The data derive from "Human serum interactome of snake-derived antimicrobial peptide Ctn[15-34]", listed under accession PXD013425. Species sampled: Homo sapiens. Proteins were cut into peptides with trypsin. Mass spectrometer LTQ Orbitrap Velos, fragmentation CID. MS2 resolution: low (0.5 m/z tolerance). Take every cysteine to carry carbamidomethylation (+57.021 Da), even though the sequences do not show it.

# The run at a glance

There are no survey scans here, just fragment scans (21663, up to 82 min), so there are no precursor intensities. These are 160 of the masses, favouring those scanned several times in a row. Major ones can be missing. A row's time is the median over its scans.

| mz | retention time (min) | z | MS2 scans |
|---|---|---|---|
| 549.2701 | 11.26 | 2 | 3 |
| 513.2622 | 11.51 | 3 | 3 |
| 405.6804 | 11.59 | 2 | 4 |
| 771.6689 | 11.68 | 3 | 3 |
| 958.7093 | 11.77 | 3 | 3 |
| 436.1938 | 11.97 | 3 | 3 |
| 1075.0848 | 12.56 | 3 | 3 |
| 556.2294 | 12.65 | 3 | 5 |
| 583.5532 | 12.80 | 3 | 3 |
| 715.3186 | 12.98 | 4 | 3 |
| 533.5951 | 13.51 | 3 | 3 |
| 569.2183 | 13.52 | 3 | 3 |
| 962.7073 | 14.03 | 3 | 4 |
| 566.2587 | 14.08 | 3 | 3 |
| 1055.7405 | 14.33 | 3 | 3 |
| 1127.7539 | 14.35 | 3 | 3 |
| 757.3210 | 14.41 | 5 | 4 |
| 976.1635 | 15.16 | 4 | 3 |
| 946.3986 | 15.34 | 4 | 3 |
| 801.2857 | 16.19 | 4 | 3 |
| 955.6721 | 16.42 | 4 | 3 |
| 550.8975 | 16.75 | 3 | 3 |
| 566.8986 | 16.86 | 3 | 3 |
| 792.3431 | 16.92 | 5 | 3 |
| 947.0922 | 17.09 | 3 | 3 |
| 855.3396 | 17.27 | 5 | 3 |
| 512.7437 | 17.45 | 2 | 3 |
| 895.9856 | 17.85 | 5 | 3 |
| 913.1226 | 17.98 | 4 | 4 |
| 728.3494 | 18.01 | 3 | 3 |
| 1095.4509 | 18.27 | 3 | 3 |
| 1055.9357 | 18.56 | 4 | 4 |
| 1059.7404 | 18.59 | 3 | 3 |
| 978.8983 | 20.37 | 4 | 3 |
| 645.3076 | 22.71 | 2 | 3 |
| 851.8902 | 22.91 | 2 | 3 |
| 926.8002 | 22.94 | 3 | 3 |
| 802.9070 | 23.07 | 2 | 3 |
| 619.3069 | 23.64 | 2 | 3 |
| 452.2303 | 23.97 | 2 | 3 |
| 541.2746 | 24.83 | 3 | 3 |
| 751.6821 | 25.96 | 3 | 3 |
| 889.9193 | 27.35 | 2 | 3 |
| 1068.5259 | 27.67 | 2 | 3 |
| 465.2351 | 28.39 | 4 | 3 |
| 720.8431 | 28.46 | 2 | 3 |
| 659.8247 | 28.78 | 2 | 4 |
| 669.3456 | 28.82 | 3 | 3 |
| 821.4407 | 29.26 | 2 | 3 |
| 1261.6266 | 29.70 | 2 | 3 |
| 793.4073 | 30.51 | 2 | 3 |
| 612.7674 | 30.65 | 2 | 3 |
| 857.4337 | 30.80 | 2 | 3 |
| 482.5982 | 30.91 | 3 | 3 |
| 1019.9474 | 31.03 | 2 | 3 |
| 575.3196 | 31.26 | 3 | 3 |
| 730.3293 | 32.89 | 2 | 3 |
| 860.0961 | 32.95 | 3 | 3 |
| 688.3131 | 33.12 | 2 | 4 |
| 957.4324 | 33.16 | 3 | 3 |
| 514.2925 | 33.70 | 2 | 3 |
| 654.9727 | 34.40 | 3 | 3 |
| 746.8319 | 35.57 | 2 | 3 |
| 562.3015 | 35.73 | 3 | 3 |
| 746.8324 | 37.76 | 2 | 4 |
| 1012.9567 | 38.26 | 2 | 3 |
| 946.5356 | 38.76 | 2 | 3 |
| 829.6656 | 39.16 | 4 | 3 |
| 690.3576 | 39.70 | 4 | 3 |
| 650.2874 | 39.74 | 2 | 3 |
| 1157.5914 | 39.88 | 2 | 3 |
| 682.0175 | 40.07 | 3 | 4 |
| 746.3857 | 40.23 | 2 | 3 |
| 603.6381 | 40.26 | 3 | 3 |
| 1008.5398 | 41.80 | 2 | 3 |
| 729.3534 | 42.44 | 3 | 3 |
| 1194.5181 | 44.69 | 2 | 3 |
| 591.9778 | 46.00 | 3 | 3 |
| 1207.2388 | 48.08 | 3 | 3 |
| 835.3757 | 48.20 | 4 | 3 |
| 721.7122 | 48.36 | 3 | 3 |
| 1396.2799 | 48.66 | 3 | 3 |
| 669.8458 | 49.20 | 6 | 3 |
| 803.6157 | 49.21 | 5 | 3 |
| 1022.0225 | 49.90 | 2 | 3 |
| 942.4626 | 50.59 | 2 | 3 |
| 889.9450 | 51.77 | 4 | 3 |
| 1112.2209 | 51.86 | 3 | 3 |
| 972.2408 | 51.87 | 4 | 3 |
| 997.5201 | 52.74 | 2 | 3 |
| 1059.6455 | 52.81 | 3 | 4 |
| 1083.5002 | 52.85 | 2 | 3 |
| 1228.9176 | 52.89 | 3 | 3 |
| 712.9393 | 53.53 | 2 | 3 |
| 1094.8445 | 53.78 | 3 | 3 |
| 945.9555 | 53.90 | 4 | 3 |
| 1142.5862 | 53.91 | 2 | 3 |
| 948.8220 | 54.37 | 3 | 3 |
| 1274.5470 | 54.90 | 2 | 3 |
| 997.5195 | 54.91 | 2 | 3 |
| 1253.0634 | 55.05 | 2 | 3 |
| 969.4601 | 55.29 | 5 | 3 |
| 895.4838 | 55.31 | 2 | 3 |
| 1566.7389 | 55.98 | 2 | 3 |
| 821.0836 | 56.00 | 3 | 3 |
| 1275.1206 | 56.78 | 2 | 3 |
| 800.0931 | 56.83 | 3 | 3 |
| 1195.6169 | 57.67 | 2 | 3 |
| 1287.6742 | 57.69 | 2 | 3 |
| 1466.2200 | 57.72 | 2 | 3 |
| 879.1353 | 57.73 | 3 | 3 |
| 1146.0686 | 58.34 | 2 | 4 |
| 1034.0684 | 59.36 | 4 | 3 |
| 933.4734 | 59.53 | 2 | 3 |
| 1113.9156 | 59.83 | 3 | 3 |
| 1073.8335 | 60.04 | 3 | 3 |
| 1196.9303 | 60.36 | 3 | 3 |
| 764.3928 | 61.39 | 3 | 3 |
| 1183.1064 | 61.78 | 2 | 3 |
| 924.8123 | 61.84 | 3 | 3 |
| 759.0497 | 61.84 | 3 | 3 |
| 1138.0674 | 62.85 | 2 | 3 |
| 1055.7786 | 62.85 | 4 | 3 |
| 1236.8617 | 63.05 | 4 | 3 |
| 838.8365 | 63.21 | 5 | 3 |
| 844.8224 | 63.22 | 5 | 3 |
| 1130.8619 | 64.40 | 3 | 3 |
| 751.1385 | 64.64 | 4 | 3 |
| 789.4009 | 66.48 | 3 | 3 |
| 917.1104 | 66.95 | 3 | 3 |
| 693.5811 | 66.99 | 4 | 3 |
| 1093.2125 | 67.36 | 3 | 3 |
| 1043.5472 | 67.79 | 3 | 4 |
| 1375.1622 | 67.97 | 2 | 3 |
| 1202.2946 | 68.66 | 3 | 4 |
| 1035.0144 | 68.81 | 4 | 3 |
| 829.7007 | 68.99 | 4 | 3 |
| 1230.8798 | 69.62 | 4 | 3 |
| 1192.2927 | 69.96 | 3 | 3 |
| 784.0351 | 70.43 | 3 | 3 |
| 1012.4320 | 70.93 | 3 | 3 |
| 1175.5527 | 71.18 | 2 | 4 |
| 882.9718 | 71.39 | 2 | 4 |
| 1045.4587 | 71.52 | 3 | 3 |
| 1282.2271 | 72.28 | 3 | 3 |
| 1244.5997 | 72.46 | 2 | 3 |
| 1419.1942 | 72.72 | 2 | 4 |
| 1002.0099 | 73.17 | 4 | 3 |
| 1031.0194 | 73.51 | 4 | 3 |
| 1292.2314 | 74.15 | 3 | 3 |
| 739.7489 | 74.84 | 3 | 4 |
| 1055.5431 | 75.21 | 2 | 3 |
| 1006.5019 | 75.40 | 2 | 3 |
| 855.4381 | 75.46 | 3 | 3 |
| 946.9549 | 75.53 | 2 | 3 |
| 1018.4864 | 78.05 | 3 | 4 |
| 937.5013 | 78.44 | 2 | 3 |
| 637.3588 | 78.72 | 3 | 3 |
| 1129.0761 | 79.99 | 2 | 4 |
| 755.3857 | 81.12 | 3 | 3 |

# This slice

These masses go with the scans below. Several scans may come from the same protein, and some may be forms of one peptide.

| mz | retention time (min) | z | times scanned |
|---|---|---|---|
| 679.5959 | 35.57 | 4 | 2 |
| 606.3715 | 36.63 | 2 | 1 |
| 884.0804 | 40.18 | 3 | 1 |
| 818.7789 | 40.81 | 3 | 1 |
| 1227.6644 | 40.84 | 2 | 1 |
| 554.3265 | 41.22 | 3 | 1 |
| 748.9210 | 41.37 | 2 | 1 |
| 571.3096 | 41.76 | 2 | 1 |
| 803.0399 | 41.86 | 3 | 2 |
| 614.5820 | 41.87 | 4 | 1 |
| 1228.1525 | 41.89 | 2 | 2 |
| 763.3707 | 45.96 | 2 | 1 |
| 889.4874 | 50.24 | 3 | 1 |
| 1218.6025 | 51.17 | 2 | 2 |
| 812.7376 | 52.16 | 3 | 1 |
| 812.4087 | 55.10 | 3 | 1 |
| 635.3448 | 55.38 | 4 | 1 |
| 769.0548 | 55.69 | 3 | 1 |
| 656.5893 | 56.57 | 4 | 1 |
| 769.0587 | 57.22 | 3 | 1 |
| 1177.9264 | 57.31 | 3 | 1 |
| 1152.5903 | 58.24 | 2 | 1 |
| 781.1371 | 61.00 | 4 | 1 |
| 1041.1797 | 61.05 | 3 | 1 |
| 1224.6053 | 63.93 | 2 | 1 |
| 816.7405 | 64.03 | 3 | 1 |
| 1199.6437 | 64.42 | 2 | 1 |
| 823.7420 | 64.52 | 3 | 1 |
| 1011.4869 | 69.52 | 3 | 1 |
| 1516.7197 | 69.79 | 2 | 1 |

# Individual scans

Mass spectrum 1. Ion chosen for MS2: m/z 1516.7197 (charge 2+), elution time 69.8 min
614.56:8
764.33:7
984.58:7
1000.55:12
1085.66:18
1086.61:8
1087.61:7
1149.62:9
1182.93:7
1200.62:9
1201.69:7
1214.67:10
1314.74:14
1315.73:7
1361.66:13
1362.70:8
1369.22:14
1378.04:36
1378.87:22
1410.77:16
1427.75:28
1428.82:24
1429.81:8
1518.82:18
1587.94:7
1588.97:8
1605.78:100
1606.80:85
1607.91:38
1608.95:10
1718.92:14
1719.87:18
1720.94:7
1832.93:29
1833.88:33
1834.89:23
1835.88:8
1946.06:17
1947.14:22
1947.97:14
Sequence: YDKNQDVHSINLPFFETLQEYFER
Confidence: near certain, 99%
What each peak is: 1605.78 (y12) | 1606.80 (y12+i) | 1378.04 (y22^2) | 1833.88 (y14+i) | 1832.93 (y14) | 1427.75 (b12) | 1428.82 (b12+i) | 1947.14 (y15+i) | 1085.66 (y8 or y17^2) | 1719.87 (y13+i) | 1946.06 (y15) | 1410.77 (b12-NH3) | 1314.74 (b11) | 1718.92 (y13) | 1361.66 (y10) | 1000.55 (b8) | 1214.67 (y9) | 1200.62 (b10) | 614.56 (y4) | 1362.70 (y10+i) | 1315.73 (b11+i) | 764.33 (b6) | 1201.69 (b10+i) | 984.58 (y7) | 1587.94 (y12-H2O)

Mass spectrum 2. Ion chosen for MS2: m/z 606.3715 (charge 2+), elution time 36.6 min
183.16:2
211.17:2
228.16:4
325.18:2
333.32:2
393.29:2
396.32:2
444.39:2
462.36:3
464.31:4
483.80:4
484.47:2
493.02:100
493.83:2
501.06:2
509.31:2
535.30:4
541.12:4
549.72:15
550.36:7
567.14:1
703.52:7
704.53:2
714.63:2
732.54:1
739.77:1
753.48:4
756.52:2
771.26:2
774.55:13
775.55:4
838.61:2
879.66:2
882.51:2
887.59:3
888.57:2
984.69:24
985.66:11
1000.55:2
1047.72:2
Sequence: INPLALKESVK
Confidence: near certain, 99%
What each peak is: 493.02 (y9^2) | 984.69 (y9) | 549.72 (y10^2) | 774.55 (y7) | 985.66 (y9+i) | 703.52 (y6) | 775.55 (y7+i) | 228.16 (b2) | 887.59 (y8) | 462.36 (y4) | 211.17 (b2-NH3) | 704.53 (y6+i) | 333.32 (y3) | 888.57 (y8+i) | 756.52 (y7-H2O) | 1047.72 (b10-H2O) | 732.54 (b7-H2O)

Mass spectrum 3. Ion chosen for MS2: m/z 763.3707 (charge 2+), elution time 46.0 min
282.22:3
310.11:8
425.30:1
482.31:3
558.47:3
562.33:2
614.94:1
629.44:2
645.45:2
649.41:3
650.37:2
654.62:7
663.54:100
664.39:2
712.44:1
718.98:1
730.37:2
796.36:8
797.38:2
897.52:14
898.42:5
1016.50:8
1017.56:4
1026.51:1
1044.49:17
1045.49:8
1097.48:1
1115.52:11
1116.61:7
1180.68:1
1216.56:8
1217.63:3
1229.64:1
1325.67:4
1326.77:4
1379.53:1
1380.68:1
Sequence: AEPLAFTFSHDYK
Confidence: near certain, 99%
What each peak is: 663.54 (y11^2) | 1044.49 (y8) | 897.52 (y7) | 1115.52 (y9) | 1045.49 (y8+i) | 310.11 (y2) | 796.36 (y6) | 1216.56 (b11) | 1116.61 (y9+i) | 898.42 (y7+i) | 1325.67 (y11) | 1326.77 (y11+i) | 558.47 (y9^2) | 649.41 (y5) | 482.31 (b5) | 1217.63 (b11+i) | 629.44 (b6) | 562.33 (y4) | 797.38 (y6+i) | 730.37 (b7) | 650.37 (y5+i) | 425.30 (y3) | 1026.51 (y8-H2O) | 1097.48 (y9-H2O)

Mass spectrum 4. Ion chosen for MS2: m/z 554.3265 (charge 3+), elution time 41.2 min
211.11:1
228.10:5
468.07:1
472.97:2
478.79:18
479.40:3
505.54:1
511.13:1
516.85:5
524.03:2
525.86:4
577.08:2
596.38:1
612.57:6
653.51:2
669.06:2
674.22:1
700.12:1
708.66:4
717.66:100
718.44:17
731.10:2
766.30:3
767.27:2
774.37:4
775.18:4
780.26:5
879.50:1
Relative to scan 2, this peptide measures about 449.23 Da heavier. The peaks in common include scan 2's b2. Moved by the same mass, divided by the ion's charge: that scan's y9^2 to 717.66 (y13^2 here), y10^2 to 774.37 (y14^2 here).
Sequence: INPLALKESVKFSSK
Confidence: near certain, 99%
What each peak is: 717.66 (y13^2) | 478.79 (y13^3) | 612.57 (y11^2) | 228.10 (b2) | 516.85 (y14^3) | 774.37 (y14^2) | 577.08 (y10^2) | 669.06 (y12^2) | 879.50 (b8)

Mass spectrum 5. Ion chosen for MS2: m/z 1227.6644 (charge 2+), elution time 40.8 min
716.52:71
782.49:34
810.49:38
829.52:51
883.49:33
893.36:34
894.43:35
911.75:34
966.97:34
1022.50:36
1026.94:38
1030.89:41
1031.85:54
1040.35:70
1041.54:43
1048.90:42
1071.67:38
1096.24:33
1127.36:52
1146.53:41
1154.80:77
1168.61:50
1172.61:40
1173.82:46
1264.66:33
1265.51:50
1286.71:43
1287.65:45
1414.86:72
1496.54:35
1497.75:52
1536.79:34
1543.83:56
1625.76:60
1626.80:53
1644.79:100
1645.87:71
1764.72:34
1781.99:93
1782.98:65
Sequence: SNTVASLHTEKNTLELSNGVIVK
Confidence: near certain, 99%
What each peak is: 1644.79 (y15) | 1781.99 (y16) | 1414.86 (y13) | 716.52 (y7) | 1645.87 (y15+i) | 1040.35 (b10) | 1782.98 (y16+i) | 1625.76 (b15) | 1543.83 (y14) | 1626.80 (b15+i) | 1127.36 (y21^2) | 829.52 (y8) | 1168.61 (b11) | 1286.71 (y12) | 1041.54 (b10+i) | 1172.61 (y11) | 1071.67 (y10) | 810.49 (b8) | 1022.50 (b10-H2O) | 894.43 (b9-NH3) | 883.49 (a9)

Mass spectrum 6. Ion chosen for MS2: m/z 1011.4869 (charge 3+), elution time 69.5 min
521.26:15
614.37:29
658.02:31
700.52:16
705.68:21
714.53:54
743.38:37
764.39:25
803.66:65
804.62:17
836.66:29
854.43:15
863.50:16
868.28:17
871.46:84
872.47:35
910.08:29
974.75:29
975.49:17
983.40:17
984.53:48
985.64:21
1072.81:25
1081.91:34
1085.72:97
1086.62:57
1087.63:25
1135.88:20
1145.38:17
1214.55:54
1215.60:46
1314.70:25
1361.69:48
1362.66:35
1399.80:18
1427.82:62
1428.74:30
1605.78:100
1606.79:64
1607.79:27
The same neutral mass as scan 1, in a different charge state and at about the same time. The peaks in common include scan 1's b6, b11, b12, y4, y7, y9, y10 and y12.
Sequence: YDKNQDVHSINLPFFETLQEYFER
Confidence: near certain, 99%
What each peak is: 1605.78 (y12) | 1085.72 (y17^2 or y8) | 871.46 (y6) | 803.66 (y12^2) | 1606.79 (y12+i) | 1427.82 (b12) | 1214.55 (y9) | 714.53 (b12^2) | 984.53 (y7) | 1361.69 (y10) | 1215.60 (y9+i) | 743.38 (y5) | 1362.66 (y10+i) | 872.47 (y6+i) | 1081.91 (b18^2) | 658.02 (b11^2) | 1428.74 (b12+i) | 974.75 (b16^2) | 836.66 (b14^2) | 910.08 (b15^2) | 614.37 (y4) | 764.39 (b6) | 1314.70 (b11) | 1072.81 (b18-H2O^2) | 705.68 (b12-H2O^2) | 985.64 (y7+i) | 1399.80 (a12) | 983.40 (b8-NH3) | 1145.38 (b19^2) | 863.50 (b7) | 854.43 (y6-NH3) | 521.26 (b4)

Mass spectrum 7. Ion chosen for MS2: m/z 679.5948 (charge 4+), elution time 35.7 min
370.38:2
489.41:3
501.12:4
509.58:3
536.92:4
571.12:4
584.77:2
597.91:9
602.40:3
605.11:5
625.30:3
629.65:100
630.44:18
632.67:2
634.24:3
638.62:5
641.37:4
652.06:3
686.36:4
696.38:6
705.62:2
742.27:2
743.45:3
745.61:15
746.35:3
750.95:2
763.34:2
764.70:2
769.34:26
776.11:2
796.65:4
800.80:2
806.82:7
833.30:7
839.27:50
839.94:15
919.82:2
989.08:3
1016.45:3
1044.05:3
Sequence: AEPLAFTFSHDYKGSTSHHLVSRK
Confidence: near certain, 99%
What each peak is: 629.65 (b6) | 839.27 (y22^3) | 769.34 (y20^3) | 745.61 (b13-H2O^2 or y19^3) | 602.40 (y5) | 989.08 (b18^2) | 489.41 (y4) | 1044.05 (y18^2)

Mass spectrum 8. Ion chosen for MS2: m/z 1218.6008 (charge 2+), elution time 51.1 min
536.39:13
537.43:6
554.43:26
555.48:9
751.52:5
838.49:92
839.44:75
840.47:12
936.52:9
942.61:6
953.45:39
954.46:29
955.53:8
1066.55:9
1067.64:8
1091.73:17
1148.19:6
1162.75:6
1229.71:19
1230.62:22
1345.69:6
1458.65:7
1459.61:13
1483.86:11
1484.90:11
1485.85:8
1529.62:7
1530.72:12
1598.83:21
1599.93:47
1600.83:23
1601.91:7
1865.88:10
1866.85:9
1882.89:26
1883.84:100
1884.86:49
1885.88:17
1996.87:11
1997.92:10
Sequence: AALGKLPQQANDYLN(+0.98)SFNWER
Confidence: very likely, 90%
What each peak is: 838.49 (y6) | 953.45 (y7) | 954.46 (y7+i) | 1882.89 (y15) | 554.43 (b6) | 1598.83 (b15) | 1229.71 (y9) | 536.39 (b6-H2O) | 1484.90 (b14+i) | 1483.86 (b14) | 1865.88 (y15-NH3) | 1066.55 (y8) | 555.48 (b6+i) | 1866.85 (y15-NH3+i) | 936.52 (y7-NH3) | 1067.64 (y8+i) | 1458.65 (y11) | 1529.62 (y12)

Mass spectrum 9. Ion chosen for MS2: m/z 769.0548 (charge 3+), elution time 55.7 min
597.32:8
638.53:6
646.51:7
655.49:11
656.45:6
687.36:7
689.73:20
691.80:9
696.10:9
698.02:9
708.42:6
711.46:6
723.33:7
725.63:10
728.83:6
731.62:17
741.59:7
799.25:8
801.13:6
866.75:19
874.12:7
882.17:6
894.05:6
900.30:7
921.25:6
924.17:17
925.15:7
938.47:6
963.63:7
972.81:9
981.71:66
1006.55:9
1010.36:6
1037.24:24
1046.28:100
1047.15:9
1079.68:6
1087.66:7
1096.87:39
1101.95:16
Sequence: ITEN(+0.98)DIQIALDDAKINFNEK
Confidence: toss-up, 60%
Not ruled out: ITENDIQIALDDAKIN(+0.98)FNEK (long shot, 10%); ITENDIQIALDDAKINFN(+0.98)EK (long shot, 10%); ITENDIQ(+0.98)IALDDAKINFNEK (long shot, 10%)
Too few site-determining ions to place the modification firmly.
What each peak is for the first candidate: 1046.28 (y18^2) | 981.71 (y17^2) | 1096.87 (y19^2) | 1037.24 (y18-H2O^2) | 689.73 (y12^2) | 866.75 (y15^2) | 924.17 (y16^2) | 731.62 (y19^3) | 698.02 (y18^3) | 1006.55 (b18-H2O^2) | 597.32 (y10^2) | 687.36 (b6) | 963.63 (y8)

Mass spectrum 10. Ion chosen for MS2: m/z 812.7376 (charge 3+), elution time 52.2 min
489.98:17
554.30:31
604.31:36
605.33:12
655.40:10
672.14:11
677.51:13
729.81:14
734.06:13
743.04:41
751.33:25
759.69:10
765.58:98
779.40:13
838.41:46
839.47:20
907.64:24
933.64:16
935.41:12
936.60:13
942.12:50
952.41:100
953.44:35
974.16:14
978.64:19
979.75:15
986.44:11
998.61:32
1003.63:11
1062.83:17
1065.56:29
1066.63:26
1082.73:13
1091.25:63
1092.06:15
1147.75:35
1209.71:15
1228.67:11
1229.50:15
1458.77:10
Same neutral mass as scan 8, at another charge. A modification may sit on another residue here, which would move the fragments between the two sites. Shared peaks include scan 8's b6, y6 and y11.
Sequence: AALGKLPQQAN(+0.98)DYLNSFNWER
Confidence: likely, 75%
Not ruled out: AALGKLPQQANDYLN(+0.98)SFNWER (long shot, 15%)
Too few site-determining ions to place the modification firmly.
What each peak is for the first candidate: 952.41 (y7) | 765.58 (y12^2) | 1091.25 (y18^2) | 942.12 (y15^2) | 838.41 (y6) | 743.04 (b14^2) | 604.31 (y4) | 1147.75 (y19^2) | 953.44 (y7+i) | 998.61 (y16^2) | 554.30 (b6) | 1065.56 (y8) | 751.33 (y5) | 907.64 (b9) | 839.47 (y6+i) | 978.64 (b10) | 489.98 (b10^2) | 1062.83 (y17^2) | 729.81 (y11^2) | 974.16 (b18^2) | 779.40 (b8) | 734.06 (b14-H2O^2) | 677.51 (b13-H2O^2) | 605.33 (y4+i) | 935.41 (y7-NH3) | 1228.67 (y9) | 672.14 (y10^2) | 1458.77 (y11)

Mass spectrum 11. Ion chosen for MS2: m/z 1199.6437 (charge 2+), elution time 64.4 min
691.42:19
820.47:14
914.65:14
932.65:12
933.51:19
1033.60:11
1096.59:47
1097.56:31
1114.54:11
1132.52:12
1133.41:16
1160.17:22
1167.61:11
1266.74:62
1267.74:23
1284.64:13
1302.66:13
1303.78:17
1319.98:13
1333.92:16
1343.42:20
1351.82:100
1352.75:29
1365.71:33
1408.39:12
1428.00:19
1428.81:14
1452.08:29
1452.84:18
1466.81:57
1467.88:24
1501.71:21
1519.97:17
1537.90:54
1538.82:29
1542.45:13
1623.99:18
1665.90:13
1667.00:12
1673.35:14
Sequence: LFLEETKATVAVYLESLQDTK
Confidence: very likely, 90%
What each peak is: 1266.74 (y11) | 1466.81 (y13) | 1537.90 (y14) | 1096.59 (y9) | 1365.71 (y12) | 1097.56 (y9+i) | 1538.82 (y14+i) | 1467.88 (y13+i) | 1267.74 (y11+i) | 691.42 (y6) | 933.51 (y8) | 820.47 (y7) | 914.65 (b8-H2O) | 1665.90 (y15) | 1302.66 (b12) | 932.65 (b8) | 1667.00 (y15+i) | 1132.52 (b10) | 1033.60 (b9)

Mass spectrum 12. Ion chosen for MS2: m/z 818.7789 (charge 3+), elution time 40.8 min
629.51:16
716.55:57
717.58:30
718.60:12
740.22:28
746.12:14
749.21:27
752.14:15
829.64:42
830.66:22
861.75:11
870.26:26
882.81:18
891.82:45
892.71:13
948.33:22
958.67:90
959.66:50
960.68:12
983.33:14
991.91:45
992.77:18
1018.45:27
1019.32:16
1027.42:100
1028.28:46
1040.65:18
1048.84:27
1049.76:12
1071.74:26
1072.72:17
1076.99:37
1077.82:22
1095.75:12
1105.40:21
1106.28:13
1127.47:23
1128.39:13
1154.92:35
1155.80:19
The same neutral mass as scan 5, at another charge and at about the same time. The peaks in common include scan 5's b10, y7, y8, y10 and y21^2.
Sequence: SNTVASLHTEKNTLELSNGVIVK
Confidence: near certain, 99%
What each peak is: 1027.42 (y19^2) | 958.67 (y9) | 716.55 (y7) | 959.66 (y9+i) | 891.82 (y16^2) | 991.91 (y18^2) | 829.64 (y8) | 1076.99 (y20^2) | 1154.92 (b22^2) | 717.58 (y7+i) | 749.21 (b14^2) | 1048.84 (b20^2) | 870.26 (b16^2) | 1071.74 (y10) | 1127.47 (y21^2) | 948.33 (y17^2) | 830.66 (y8+i) | 1105.40 (b21^2) | 1040.65 (b10) | 1072.72 (y10+i) | 629.51 (y6)

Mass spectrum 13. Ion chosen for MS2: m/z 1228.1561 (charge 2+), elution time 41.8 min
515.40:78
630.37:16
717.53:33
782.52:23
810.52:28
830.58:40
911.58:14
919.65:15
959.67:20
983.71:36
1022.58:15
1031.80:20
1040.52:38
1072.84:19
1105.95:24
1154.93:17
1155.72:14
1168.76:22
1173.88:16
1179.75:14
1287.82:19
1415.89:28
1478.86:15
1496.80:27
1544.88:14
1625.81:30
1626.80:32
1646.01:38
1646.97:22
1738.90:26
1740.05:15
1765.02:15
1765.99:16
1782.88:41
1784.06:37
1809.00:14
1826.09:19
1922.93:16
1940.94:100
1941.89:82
Compared with scan 5, the neutral mass is about 0.98 Da heavier. Recurring here: scan 5's b8, b10, b11 and b15.
Sequence: SNTVASLHTEKNTLELSN(+0.98)GVIVK
Confidence: near certain, 98%
What each peak is: 1940.94 (b18) | 1941.89 (b18+i) | 515.40 (y5) | 1782.88 (y16) | 830.58 (y8) | 1646.01 (y15) | 1040.52 (b10) | 1784.06 (y16+i) | 717.53 (y7) | 1626.80 (b15+i) | 1625.81 (b15) | 1415.89 (y13) | 810.52 (b8) | 1496.80 (b14) | 1738.90 (b16) | 1105.95 (b21^2) | 782.52 (a8) | 1168.76 (b11) | 1646.97 (y15+i) | 959.67 (y9) | 1826.09 (b17) | 1287.82 (y12) | 1072.84 (y10) | 1765.99 (y16-H2O+i) | 630.37 (y6) | 1173.88 (y11) | 1922.93 (b18-H2O) | 1478.86 (b14-H2O) | 1765.02 (y16-H2O) | 1740.05 (b16+i) | 1022.58 (b10-H2O) | 1544.88 (y14) | 1809.00 (b17-NH3) | 911.58 (b9)

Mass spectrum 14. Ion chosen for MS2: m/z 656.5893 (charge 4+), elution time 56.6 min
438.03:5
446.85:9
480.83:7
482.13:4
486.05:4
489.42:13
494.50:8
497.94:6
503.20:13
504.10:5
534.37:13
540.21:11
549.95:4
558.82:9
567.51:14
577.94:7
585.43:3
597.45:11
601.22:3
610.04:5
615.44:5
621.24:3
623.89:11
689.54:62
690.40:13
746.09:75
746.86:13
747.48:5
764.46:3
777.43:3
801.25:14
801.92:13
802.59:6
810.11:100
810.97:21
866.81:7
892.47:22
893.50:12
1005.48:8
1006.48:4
Sequence: YRITENDIQIALDDAKINFNEK
Confidence: near certain, 99%
What each peak is: 810.11 (y14^2) | 746.09 (y13^2) | 689.54 (y12^2) | 892.47 (y7 or b7) | 567.51 (b9^2) | 534.37 (b4) | 503.20 (b8^2) | 597.45 (y10^2) | 623.89 (b10^2) | 446.85 (b7^2 or y7^2) | 1005.48 (b8) | 747.48 (y6-NH3) | 1006.48 (b8+i) | 777.43 (b6)

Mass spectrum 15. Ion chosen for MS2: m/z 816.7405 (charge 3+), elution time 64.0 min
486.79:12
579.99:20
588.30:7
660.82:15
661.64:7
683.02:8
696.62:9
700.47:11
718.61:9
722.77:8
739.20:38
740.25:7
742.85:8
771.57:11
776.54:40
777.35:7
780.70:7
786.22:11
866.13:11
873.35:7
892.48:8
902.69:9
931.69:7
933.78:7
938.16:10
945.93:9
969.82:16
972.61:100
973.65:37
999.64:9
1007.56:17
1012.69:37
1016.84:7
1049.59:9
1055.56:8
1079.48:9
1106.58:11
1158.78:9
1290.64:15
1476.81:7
Sequence: TIDQM(+15.99)LN(+0.98)SELQWPVPDIYLR
Confidence: toss-up, 60%
Not ruled out: TIDQ(+0.98)M(+15.99)LNSELQWPVPDIYLR (long shot, 15%); TIDQM(+15.99)LNSELQ(+0.98)WPVPDIYLR (long shot, 10%)
Too few site-determining ions to place the modification firmly.
What each peak is for the first candidate: 972.61 (y8) | 776.54 (y6) | 739.20 (b12^2) | 973.65 (y8+i) | 579.99 (y9^2) | 1290.64 (b11) | 700.47 (y11^2 or b6-H2O) | 866.13 (y14^2) | 1158.78 (y9) | 999.64 (b17^2) | 1049.59 (b9) | 892.48 (a8) | 1476.81 (b12) | 588.30 (b5-NH3) | 777.35 (y6+i)

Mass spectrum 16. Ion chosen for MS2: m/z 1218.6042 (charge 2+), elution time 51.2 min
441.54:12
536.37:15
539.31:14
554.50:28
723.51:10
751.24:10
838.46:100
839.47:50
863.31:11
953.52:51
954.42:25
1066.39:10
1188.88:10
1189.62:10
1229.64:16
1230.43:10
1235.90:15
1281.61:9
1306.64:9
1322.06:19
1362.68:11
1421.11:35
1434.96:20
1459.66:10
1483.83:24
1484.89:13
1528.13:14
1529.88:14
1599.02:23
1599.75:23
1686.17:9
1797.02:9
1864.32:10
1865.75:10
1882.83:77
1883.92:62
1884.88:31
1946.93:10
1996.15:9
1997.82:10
The same precursor as scan 8 and at about the same time. Recurring here: scan 8's b14, b15, y6, y7, y8, y9, y12 and y15.
Sequence: AALGKLPQQANDYLN(+0.98)SFNWER
Confidence: very likely, 90%
What each peak is: 838.46 (y6) | 1882.83 (y15) | 1883.92 (y15+i) | 953.52 (y7) | 839.47 (y6+i) | 554.50 (b6) | 954.42 (y7+i) | 1483.83 (b14) | 1599.02 (b15) | 1229.64 (y9) | 536.37 (b6-H2O) | 1529.88 (y12) | 1484.89 (b14+i) | 441.54 (b5) | 1946.93 (b18) | 1865.75 (y15-NH3) | 751.24 (y5) | 1189.62 (b12-H2O) | 1066.39 (y8) | 1686.17 (b16) | 1996.15 (y16)

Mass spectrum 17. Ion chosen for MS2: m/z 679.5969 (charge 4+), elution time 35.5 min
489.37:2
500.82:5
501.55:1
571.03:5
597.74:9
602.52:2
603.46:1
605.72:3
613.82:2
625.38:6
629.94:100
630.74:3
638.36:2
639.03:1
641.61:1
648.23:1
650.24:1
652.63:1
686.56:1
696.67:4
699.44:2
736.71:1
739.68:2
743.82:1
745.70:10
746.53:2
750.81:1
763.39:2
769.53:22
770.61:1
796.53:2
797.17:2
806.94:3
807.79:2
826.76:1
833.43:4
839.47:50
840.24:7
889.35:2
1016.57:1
The same precursor as scan 7 and at about the same time. Recurring here: scan 7's y4, y20^3 and y22^3.
Sequence: AEPLAFTFSHDYKGSTSHHLVSRK
Confidence: near certain, 99%
What each peak is: 839.47 (y22^3) | 769.53 (y20^3) | 745.70 (y19^3 or b13-H2O^2) | 500.82 (y13^3) | 696.67 (y18^3) | 806.94 (y21^3) | 489.37 (y4) | 739.68 (y6)

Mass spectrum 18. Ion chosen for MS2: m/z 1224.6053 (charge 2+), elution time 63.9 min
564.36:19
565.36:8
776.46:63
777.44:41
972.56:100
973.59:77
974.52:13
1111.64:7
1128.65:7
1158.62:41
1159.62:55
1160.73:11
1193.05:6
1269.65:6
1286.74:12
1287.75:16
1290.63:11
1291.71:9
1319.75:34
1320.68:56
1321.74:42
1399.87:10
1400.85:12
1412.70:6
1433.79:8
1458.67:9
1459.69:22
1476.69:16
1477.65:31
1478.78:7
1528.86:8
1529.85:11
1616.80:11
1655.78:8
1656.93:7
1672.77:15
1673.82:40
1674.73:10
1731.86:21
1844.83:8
Sequence: TIDQM(+15.99)LNSELQ(+0.98)WPVPDIYLR
Confidence: very likely, 85%
What each peak is: 972.56 (y8) | 973.59 (y8+i) | 776.46 (y6) | 1158.62 (y9) | 1459.69 (b12-NH3) | 564.36 (y4) | 1476.69 (b12) | 1287.75 (y10) | 1672.77 (b14) | 1400.85 (y11) | 1529.85 (y12) | 1616.80 (y13) | 1290.63 (b11) | 1458.67 (b12-H2O) | 1291.71 (b11+i) | 565.36 (y4+i) | 1655.78 (b14-NH3) | 1656.93 (b14-NH3+i) | 1269.65 (y10-H2O)

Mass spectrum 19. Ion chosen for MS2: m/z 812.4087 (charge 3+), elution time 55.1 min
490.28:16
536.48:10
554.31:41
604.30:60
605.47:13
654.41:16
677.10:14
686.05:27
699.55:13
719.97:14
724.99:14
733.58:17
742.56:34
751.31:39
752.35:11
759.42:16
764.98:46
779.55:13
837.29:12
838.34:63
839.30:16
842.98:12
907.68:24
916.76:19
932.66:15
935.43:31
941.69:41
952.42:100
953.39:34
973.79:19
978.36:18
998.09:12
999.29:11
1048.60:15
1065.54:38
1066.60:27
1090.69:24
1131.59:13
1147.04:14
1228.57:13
Compared with scan 16, the neutral mass is about 0.99 Da lighter. The peaks in common include that scan's b6, y5 and y6.
Sequence: AALGKLPQQANDYLNSFNWER
Confidence: near certain, 99%
What each peak is: 952.42 (y7) | 838.34 (y6) | 604.30 (y4) | 764.98 (y12^2) | 941.69 (y15^2) | 554.31 (b6) | 751.31 (y5) | 1065.54 (y8) | 742.56 (b14^2) | 953.39 (y7+i) | 935.43 (y7-NH3) | 686.05 (b13^2) | 907.68 (b9 or b17-H2O^2) | 1090.69 (y18^2) | 973.79 (b18^2) | 916.76 (b17^2) | 733.58 (b14-H2O^2) | 490.28 (y3) | 839.30 (y6+i) | 1147.04 (y19^2) | 1228.57 (y9) | 605.47 (y4+i) | 779.55 (b8) | 998.09 (y16^2) | 842.98 (b16^2) | 752.35 (y5+i)

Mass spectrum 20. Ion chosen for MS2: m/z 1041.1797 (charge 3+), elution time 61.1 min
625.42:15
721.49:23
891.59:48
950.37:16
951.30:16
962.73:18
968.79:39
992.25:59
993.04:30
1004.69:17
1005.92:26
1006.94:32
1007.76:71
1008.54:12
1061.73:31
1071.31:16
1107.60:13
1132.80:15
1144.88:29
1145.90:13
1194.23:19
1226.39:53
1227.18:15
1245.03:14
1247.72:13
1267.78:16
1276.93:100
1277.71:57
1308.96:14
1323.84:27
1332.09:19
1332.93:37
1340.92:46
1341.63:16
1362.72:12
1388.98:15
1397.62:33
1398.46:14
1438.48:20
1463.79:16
Sequence: LSQLQTYM(+15.99)IQFDQYIKDSYDLHDLK
Confidence: very likely, 90%
What each peak is: 1276.93 (y20^2) | 1226.39 (y19^2) | 1340.92 (y21^2) | 1397.62 (y22^2) | 1144.88 (y18^2) | 1341.63 (a11) | 1071.31 (y17^2) | 1267.78 (y20-H2O^2) | 950.37 (y15^2) | 625.42 (y5)

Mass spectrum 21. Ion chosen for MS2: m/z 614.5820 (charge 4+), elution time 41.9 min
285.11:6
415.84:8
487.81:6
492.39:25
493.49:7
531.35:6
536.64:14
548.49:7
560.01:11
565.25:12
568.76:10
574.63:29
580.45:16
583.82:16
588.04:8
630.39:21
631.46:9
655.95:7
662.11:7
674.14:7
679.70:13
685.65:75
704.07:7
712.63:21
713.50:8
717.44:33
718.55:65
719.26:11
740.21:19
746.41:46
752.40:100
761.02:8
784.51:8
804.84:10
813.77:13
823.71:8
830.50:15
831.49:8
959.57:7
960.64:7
The same neutral mass as scan 13, in a different charge state and at about the same time. The peaks in common include that scan's y6, y7, y8 and y9.
Sequence: SNTVASLHTEKNTLELSN(+0.98)GVIVK
Confidence: very likely, 90%
What each peak is: 752.40 (y21^3) | 685.65 (y19^3) | 718.55 (y20^3) | 717.44 (y7) | 630.39 (y6) | 580.45 (b16^3) | 830.50 (y8) | 813.77 (b15^2) | 631.46 (y6+i) | 823.71 (y15^2) | 831.49 (y8+i) | 415.84 (y8^2) | 959.57 (y9) | 285.11 (b3-H2O)

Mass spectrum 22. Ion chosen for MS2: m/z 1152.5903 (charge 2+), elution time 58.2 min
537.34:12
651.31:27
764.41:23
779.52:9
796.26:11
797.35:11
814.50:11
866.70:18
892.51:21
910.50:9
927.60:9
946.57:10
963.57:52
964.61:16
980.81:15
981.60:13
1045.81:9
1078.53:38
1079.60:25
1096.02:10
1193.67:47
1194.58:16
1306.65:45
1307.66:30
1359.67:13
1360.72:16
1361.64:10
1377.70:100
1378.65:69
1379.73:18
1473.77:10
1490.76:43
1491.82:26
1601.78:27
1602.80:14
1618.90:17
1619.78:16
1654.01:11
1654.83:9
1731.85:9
Sequence: ITENDIQIALDDAKINFNEK
Confidence: near certain, 99%
What each peak is: 1377.70 (y12) | 1378.65 (y12+i) | 963.57 (y8) | 1193.67 (y10) | 1306.65 (y11) | 1490.76 (y13) | 1078.53 (y9) | 1307.66 (y11+i) | 1601.78 (y14-NH3) | 651.31 (y5) | 1491.82 (y13+i) | 1079.60 (y9+i) | 764.41 (y6) | 892.51 (y7) | 866.70 (y15^2) | 1618.90 (y14) | 1619.78 (y14+i) | 1194.58 (y10+i) | 1360.72 (y12-NH3) | 964.61 (y8+i) | 1602.80 (y14-NH3+i) | 1359.67 (y12-H2O) | 537.34 (y4) | 796.26 (b7-H2O) | 814.50 (b7) | 1654.01 (b15) | 1361.64 (y12-NH3+i) | 1473.77 (y13-NH3) | 946.57 (y8-NH3) | 1096.02 (y19^2) | 1045.81 (y18^2) | 910.50 (b8-NH3) | 1731.85 (y15) | 1654.83 (b15+i) | 927.60 (b8)

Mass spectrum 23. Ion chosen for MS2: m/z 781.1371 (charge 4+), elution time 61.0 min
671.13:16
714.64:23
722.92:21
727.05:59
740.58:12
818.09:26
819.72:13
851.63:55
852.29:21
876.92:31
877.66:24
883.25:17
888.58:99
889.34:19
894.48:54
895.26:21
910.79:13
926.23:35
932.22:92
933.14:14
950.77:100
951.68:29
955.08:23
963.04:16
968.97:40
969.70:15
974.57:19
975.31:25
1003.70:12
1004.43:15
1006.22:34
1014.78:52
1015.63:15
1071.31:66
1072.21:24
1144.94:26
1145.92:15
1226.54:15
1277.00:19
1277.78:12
Same neutral mass as scan 20, in a different charge state and at about the same time. Recurring here: scan 20's y15^2, y17^2, y18^2, y19^2 and y20^2.
Sequence: LSQLQTYM(+15.99)IQFDQYIKDSYDLHDLK
Confidence: near certain, 99%
What each peak is: 950.77 (y15^2) | 888.58 (b14^2) | 932.22 (y22^3) | 1071.31 (y17^2) | 851.63 (y20^3) | 894.48 (y21^3) | 1014.78 (y16^2) | 876.92 (y14^2) | 1144.94 (y18^2) | 714.64 (y17^3) | 955.08 (b23^3) | 1277.00 (y20^2) | 974.57 (y23^3) | 1226.54 (y19^2) | 819.72 (y13^2) | 1003.70 (y24^3) | 740.58 (y6)

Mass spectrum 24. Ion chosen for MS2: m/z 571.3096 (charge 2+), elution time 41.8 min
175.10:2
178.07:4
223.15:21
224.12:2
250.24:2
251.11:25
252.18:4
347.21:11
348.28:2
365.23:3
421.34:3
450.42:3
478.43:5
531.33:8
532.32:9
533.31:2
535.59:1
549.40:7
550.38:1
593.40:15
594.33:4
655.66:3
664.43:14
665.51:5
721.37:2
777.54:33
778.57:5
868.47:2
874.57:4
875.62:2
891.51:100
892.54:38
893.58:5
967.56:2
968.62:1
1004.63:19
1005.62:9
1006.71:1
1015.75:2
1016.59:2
Sequence: HINIDQFVR
Confidence: near certain, 99%
What each peak is: 891.51 (y7) | 892.54 (y7+i) | 777.54 (y6) | 251.11 (b2) | 223.15 (a2) | 1004.63 (y8) | 593.40 (b5) | 664.43 (y5) | 347.21 (b3-H2O) | 532.32 (y4-NH3) | 1005.62 (y8+i) | 531.33 (y4-H2O) | 549.40 (y4) | 665.51 (y5+i) | 778.57 (y6+i) | 478.43 (b4) | 874.57 (y7-NH3) | 594.33 (b5+i) | 365.23 (b3) | 450.42 (a4) | 421.34 (y3) | 721.37 (b6) | 967.56 (b8) | 868.47 (b7) | 533.31 (y4-NH3+i) | 875.62 (y7-NH3+i) | 968.62 (b8+i) | 550.38 (y4+i)

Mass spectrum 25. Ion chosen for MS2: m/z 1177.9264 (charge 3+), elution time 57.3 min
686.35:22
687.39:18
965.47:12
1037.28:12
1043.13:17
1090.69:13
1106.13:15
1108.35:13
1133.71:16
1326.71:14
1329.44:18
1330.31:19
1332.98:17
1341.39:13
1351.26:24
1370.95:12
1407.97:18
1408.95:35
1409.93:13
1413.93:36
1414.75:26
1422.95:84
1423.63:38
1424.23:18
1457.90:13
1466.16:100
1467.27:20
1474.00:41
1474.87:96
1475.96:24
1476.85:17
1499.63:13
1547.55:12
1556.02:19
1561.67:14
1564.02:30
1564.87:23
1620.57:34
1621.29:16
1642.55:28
Sequence: TIHDLHLFIENIDFNKSGSSTASWIQNVDTK via the M+1 peak
Confidence: very likely, 90%
What each peak is: 1413.93 (b25^2) | 1642.55 (b29^2) | 1351.26 (y24^2) | 686.35 (y6-H2O) | 1407.97 (y25^2) | 1043.13 (y19^2) | 1561.67 (b13) | 1090.69 (b9 or y9)

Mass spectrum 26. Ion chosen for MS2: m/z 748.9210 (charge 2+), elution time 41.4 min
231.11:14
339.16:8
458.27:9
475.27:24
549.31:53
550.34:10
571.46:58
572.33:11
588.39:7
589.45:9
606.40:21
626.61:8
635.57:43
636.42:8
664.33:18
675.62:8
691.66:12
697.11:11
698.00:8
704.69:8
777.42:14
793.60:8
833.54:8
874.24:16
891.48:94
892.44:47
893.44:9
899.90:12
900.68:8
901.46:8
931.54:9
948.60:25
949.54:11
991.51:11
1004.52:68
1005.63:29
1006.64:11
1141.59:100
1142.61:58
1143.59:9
Against scan 24, this peptide measures about 355.22 Da heavier. Recurring here: that scan's y4, y5, y6, y7 and y8. Moved by the same mass: scan 24's b2 to 606.40 (b5 here), b4 to 833.54 (b7 here), b5 to 948.60 (b8 here).
Sequence: NLKHINIDQFVR
Confidence: near certain, 99%
What each peak is: 1141.59 (y9) | 891.48 (y7) | 1004.52 (y8) | 571.46 (y9^2) | 1142.61 (y9+i) | 549.31 (y4) | 892.44 (y7+i) | 635.57 (y10^2) | 1005.63 (y8+i) | 948.60 (b8) | 475.27 (b4-H2O) | 606.40 (b5) | 664.33 (y5) | 777.42 (y6) | 949.54 (b8+i) | 550.34 (y4+i) | 589.45 (b5-NH3) | 931.54 (b8-NH3) | 833.54 (b7) | 339.16 (b3-NH3) | 626.61 (y10-H2O^2) | 588.39 (b5-H2O)

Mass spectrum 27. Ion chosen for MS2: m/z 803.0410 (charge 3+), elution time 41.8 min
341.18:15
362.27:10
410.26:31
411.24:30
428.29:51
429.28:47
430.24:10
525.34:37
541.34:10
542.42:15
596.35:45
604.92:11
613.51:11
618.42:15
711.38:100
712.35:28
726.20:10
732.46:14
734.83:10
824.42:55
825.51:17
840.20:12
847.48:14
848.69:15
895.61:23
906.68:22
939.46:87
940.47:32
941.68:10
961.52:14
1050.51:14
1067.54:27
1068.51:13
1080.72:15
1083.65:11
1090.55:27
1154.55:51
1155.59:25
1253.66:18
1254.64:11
Sequence: LKTQFNN(+0.98)NEYSQDLDAYNTK
Confidence: toss-up, 60%
Not ruled out: LKTQFNNN(+0.98)EYSQDLDAYNTK (long shot, 25%); LKTQFN(+0.98)NNEYSQDLDAYNTK (long shot, 10%)
Too few site-determining ions to place the modification firmly.
What each peak is for the first candidate: 711.38 (y6) | 939.46 (y8) | 824.42 (y7) | 1154.55 (y10) | 596.35 (y5) | 525.34 (y4) | 940.47 (y8+i) | 712.35 (y6+i) | 1067.54 (y9) | 1090.55 (b9) | 1155.59 (y10+i) | 895.61 (y15^2) | 906.68 (b15^2) | 1253.66 (b10) | 825.51 (y7+i) | 1080.72 (b18^2) | 618.42 (b5) | 1050.51 (y9-NH3) | 732.46 (b6) | 961.52 (b8) | 847.48 (b7) | 1068.51 (y9+i) | 1254.64 (b10+i) | 1083.65 (y18^2) | 362.27 (y3) | 734.83 (b12^2)

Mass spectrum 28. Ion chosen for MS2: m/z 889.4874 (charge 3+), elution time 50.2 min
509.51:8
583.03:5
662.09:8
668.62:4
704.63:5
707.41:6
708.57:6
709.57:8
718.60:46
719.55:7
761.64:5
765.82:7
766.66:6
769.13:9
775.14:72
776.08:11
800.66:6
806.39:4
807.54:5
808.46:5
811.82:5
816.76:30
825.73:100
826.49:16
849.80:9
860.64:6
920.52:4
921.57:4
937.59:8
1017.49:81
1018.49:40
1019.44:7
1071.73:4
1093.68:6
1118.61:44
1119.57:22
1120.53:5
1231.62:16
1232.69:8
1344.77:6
Sequence: KSISAALEHKVSALLTPAEQTGTWK
Confidence: very likely, 90%
What each peak is: 825.73 (b16^2) | 1017.49 (y9) | 775.14 (b15^2) | 718.60 (b14^2) | 1118.61 (y10) | 1018.49 (y9+i) | 816.76 (b16-H2O^2) | 1119.57 (y10+i) | 1231.62 (y11) | 662.09 (b13^2) | 709.57 (b14-H2O^2) | 1232.69 (y11+i) | 509.51 (y9^2) | 937.59 (b9) | 800.66 (b8) | 708.57 (y13^2) | 1344.77 (y12)

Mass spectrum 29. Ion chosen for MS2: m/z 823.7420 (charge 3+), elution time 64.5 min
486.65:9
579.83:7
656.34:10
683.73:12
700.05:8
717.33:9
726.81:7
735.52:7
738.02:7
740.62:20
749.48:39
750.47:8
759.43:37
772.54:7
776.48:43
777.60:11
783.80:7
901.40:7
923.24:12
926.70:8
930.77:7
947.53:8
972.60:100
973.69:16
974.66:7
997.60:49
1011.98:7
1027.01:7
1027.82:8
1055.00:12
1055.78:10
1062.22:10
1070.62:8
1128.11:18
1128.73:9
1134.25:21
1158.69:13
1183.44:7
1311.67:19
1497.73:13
Sequence: TIDQM(+15.99)LNSELQWPVPDIYLR + a sodium ion in place of a proton (+21.982 Da) (site open)
Confidence: toss-up, 40%
What each peak is: 972.60 (y8) | 776.48 (y6) | 749.48 (b12^2) | 759.43 (y6-NH3) | 740.62 (b12-H2O^2) | 1311.67 (b11) | 1128.11 (y18^2) | 973.69 (y8+i) | 1497.73 (b12) | 1158.69 (y9) | 777.60 (y6+i) | 656.34 (b11^2) | 1070.62 (b9) | 1183.44 (b10) | 579.83 (y9^2)

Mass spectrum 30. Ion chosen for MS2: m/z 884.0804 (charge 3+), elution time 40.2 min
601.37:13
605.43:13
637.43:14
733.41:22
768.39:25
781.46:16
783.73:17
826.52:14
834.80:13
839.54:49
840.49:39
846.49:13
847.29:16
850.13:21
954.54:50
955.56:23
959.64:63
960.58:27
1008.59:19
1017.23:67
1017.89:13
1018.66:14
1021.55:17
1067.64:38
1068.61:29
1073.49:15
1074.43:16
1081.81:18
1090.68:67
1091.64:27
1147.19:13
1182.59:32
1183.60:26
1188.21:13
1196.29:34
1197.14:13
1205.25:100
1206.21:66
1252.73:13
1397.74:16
Sequence: LKTQFN(+0.98)NNEYSQDLDAYNTKDK
Confidence: toss-up, 45%
Not ruled out: LKTQFNNNEYSQ(+0.98)DLDAYNTKDK (long shot, 20%); LKTQFNN(+0.98)NEYSQDLDAYNTKDK (long shot, 10%); LKTQFNNN(+0.98)EYSQDLDAYNTKDK (long shot, 5%)
Too few site-determining ions to place the modification firmly.
What each peak is for the first candidate: 1205.25 (y20^2) | 1017.23 (y17^2) | 1090.68 (b9 or y18^2) | 959.64 (y16^2) | 954.54 (y8) | 839.54 (y7) | 1067.64 (y9) | 1182.59 (y10) | 1068.61 (y9+i) | 1183.60 (y10+i) | 768.39 (y6) | 955.56 (y8+i) | 733.41 (b6) | 1397.74 (y12) | 1073.49 (b9-NH3) | 1252.73 (b21^2) | 601.37 (b5-NH3) | 605.43 (y5)

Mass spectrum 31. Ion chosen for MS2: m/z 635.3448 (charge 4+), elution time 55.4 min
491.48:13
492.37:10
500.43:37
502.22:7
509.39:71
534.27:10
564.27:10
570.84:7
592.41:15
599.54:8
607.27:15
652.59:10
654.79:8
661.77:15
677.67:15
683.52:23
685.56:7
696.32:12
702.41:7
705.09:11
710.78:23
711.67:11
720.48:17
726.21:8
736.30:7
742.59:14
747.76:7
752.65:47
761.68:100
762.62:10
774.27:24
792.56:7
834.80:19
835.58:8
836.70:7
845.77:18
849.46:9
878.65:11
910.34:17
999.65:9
Compared with scan 28, this peptide measures about 128.09 Da lighter. Recurring here: that scan's y9^2. Moved by the same mass, divided by the ion's charge: that scan's b14^2 to 654.79 (b13^2 here), b16^2 to 761.68 (b15^2 here).
Sequence: SISAALEHKVSALLTPAEQTGTWK
Confidence: very likely, 90%
What each peak is: 761.68 (b15^2) | 509.39 (y9^2) | 845.77 (b17^2) | 720.48 (y6) | 910.34 (b18^2) | 592.41 (y5) | 491.48 (y4) | 564.27 (b17^3) | 999.65 (y9-H2O) | 849.46 (y7) | 654.79 (b13^2) | 736.30 (b22^3)

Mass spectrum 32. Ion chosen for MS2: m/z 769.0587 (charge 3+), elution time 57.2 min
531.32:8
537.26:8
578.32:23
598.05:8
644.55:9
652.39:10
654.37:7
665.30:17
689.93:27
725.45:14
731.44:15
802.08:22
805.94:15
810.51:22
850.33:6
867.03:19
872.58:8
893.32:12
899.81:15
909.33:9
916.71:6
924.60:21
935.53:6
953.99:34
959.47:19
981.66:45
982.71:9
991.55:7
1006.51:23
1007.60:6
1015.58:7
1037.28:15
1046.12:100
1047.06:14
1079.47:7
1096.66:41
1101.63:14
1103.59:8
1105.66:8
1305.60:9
Relative to scan 22, the neutral mass is about 0.99 Da heavier. Recurring here: that scan's y4, y15^2 and y18^2.
Sequence: ITENDIQIALDDAKIN(+0.98)FNEK
Confidence: likely, 80%
Not ruled out: ITENDIQIALDDAKINFN(+0.98)EK (long shot, 20%)
Too few site-determining ions to place the modification firmly.
What each peak is for the first candidate: 1046.12 (y18^2) | 981.66 (y17^2) | 1096.66 (y19^2) | 689.93 (y12^2) | 578.32 (y15^3) | 1006.51 (b18-H2O^2) | 810.51 (y14^2) | 924.60 (y16^2) | 867.03 (y15^2) | 731.44 (y19^3) | 893.32 (y7) | 652.39 (y5) | 909.33 (b8-H2O) | 537.26 (y4) | 598.05 (y10^2) | 654.37 (y11^2) | 1015.58 (b18^2) | 1079.47 (y9)

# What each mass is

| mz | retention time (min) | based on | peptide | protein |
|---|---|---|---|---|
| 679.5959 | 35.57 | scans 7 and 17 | AEPLAFTFSHDYKGSTSHHLVSRK | APOB |
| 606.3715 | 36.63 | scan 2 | INPLALKESVK | APOB |
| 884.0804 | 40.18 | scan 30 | LKTQFN(+0.98)NNEYSQDLDAYNTKDK (site uncertain) | APOB |
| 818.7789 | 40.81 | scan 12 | SNTVASLHTEKNTLELSNGVIVK | APOB |
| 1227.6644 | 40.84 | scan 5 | SNTVASLHTEKNTLELSNGVIVK | APOB |
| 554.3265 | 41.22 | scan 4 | INPLALKESVKFSSK | APOB |
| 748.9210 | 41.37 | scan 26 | NLKHINIDQFVR | APOB |
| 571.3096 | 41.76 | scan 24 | HINIDQFVR | APOB |
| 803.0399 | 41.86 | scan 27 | LKTQFNN(+0.98)NEYSQDLDAYNTK (site uncertain) | APOB |
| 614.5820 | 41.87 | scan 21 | SNTVASLHTEKNTLELSN(+0.98)GVIVK | APOB |
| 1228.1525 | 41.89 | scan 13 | SNTVASLHTEKNTLELSN(+0.98)GVIVK | APOB |
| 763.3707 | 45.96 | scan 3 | AEPLAFTFSHDYK | APOB |
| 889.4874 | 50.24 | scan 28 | KSISAALEHKVSALLTPAEQTGTWK | APOB |
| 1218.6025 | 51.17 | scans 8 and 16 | AALGKLPQQANDYLN(+0.98)SFNWER | APOB |
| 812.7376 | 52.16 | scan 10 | AALGKLPQQAN(+0.98)DYLNSFNWER (site uncertain) | APOB |
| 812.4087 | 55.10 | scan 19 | AALGKLPQQANDYLNSFNWER | APOB |
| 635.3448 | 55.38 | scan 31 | SISAALEHKVSALLTPAEQTGTWK | APOB |
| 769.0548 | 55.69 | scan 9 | ITEN(+0.98)DIQIALDDAKINFNEK (site uncertain) | APOB |
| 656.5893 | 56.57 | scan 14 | YRITENDIQIALDDAKINFNEK | APOB |
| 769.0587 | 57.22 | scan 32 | ITENDIQIALDDAKIN(+0.98)FNEK (site uncertain) | APOB |
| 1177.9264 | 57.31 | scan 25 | TIHDLHLFIENIDFNKSGSSTASWIQNVDTK via the M+1 peak | APOB |
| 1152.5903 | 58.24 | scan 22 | ITENDIQIALDDAKINFNEK | APOB |
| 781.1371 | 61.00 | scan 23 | LSQLQTYM(+15.99)IQFDQYIKDSYDLHDLK | APOB |
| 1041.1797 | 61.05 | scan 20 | LSQLQTYM(+15.99)IQFDQYIKDSYDLHDLK | APOB |
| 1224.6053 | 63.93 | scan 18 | TIDQM(+15.99)LNSELQ(+0.98)WPVPDIYLR | APOB |
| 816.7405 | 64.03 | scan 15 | TIDQM(+15.99)LN(+0.98)SELQWPVPDIYLR (site uncertain) | APOB |
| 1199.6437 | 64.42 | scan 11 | LFLEETKATVAVYLESLQDTK | APOB |
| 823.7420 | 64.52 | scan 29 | TIDQM(+15.99)LNSELQWPVPDIYLR + a sodium ion in place of a proton (+21.982 Da) (site open) (only a guess) | APOB, if the peptide is right |
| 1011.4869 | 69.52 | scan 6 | YDKNQDVHSINLPFFETLQEYFER | APOB |
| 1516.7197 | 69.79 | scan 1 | YDKNQDVHSINLPFFETLQEYFER | APOB |

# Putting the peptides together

- Scans 1, 2, 3, 4, 5, 6, 7, 8, 9, 10, 11, 12, 13, 14, 15, 16, 17, 18, 19, 20, 21, 22, 23, 24, 25, 26, 27, 28, 30, 31 and 32: 19 peptides of Apolipoprotein B-100 (APOB, P04114). These scans cover residues 1935-2004, 2060-2083, 2098-2109, 2113-2133, 2149-2195, 2225-2255, 2468-2488, 2675-2694, 2819-2833 and 2854-2876 of its 4563 residues. Scan 29 may belong here too.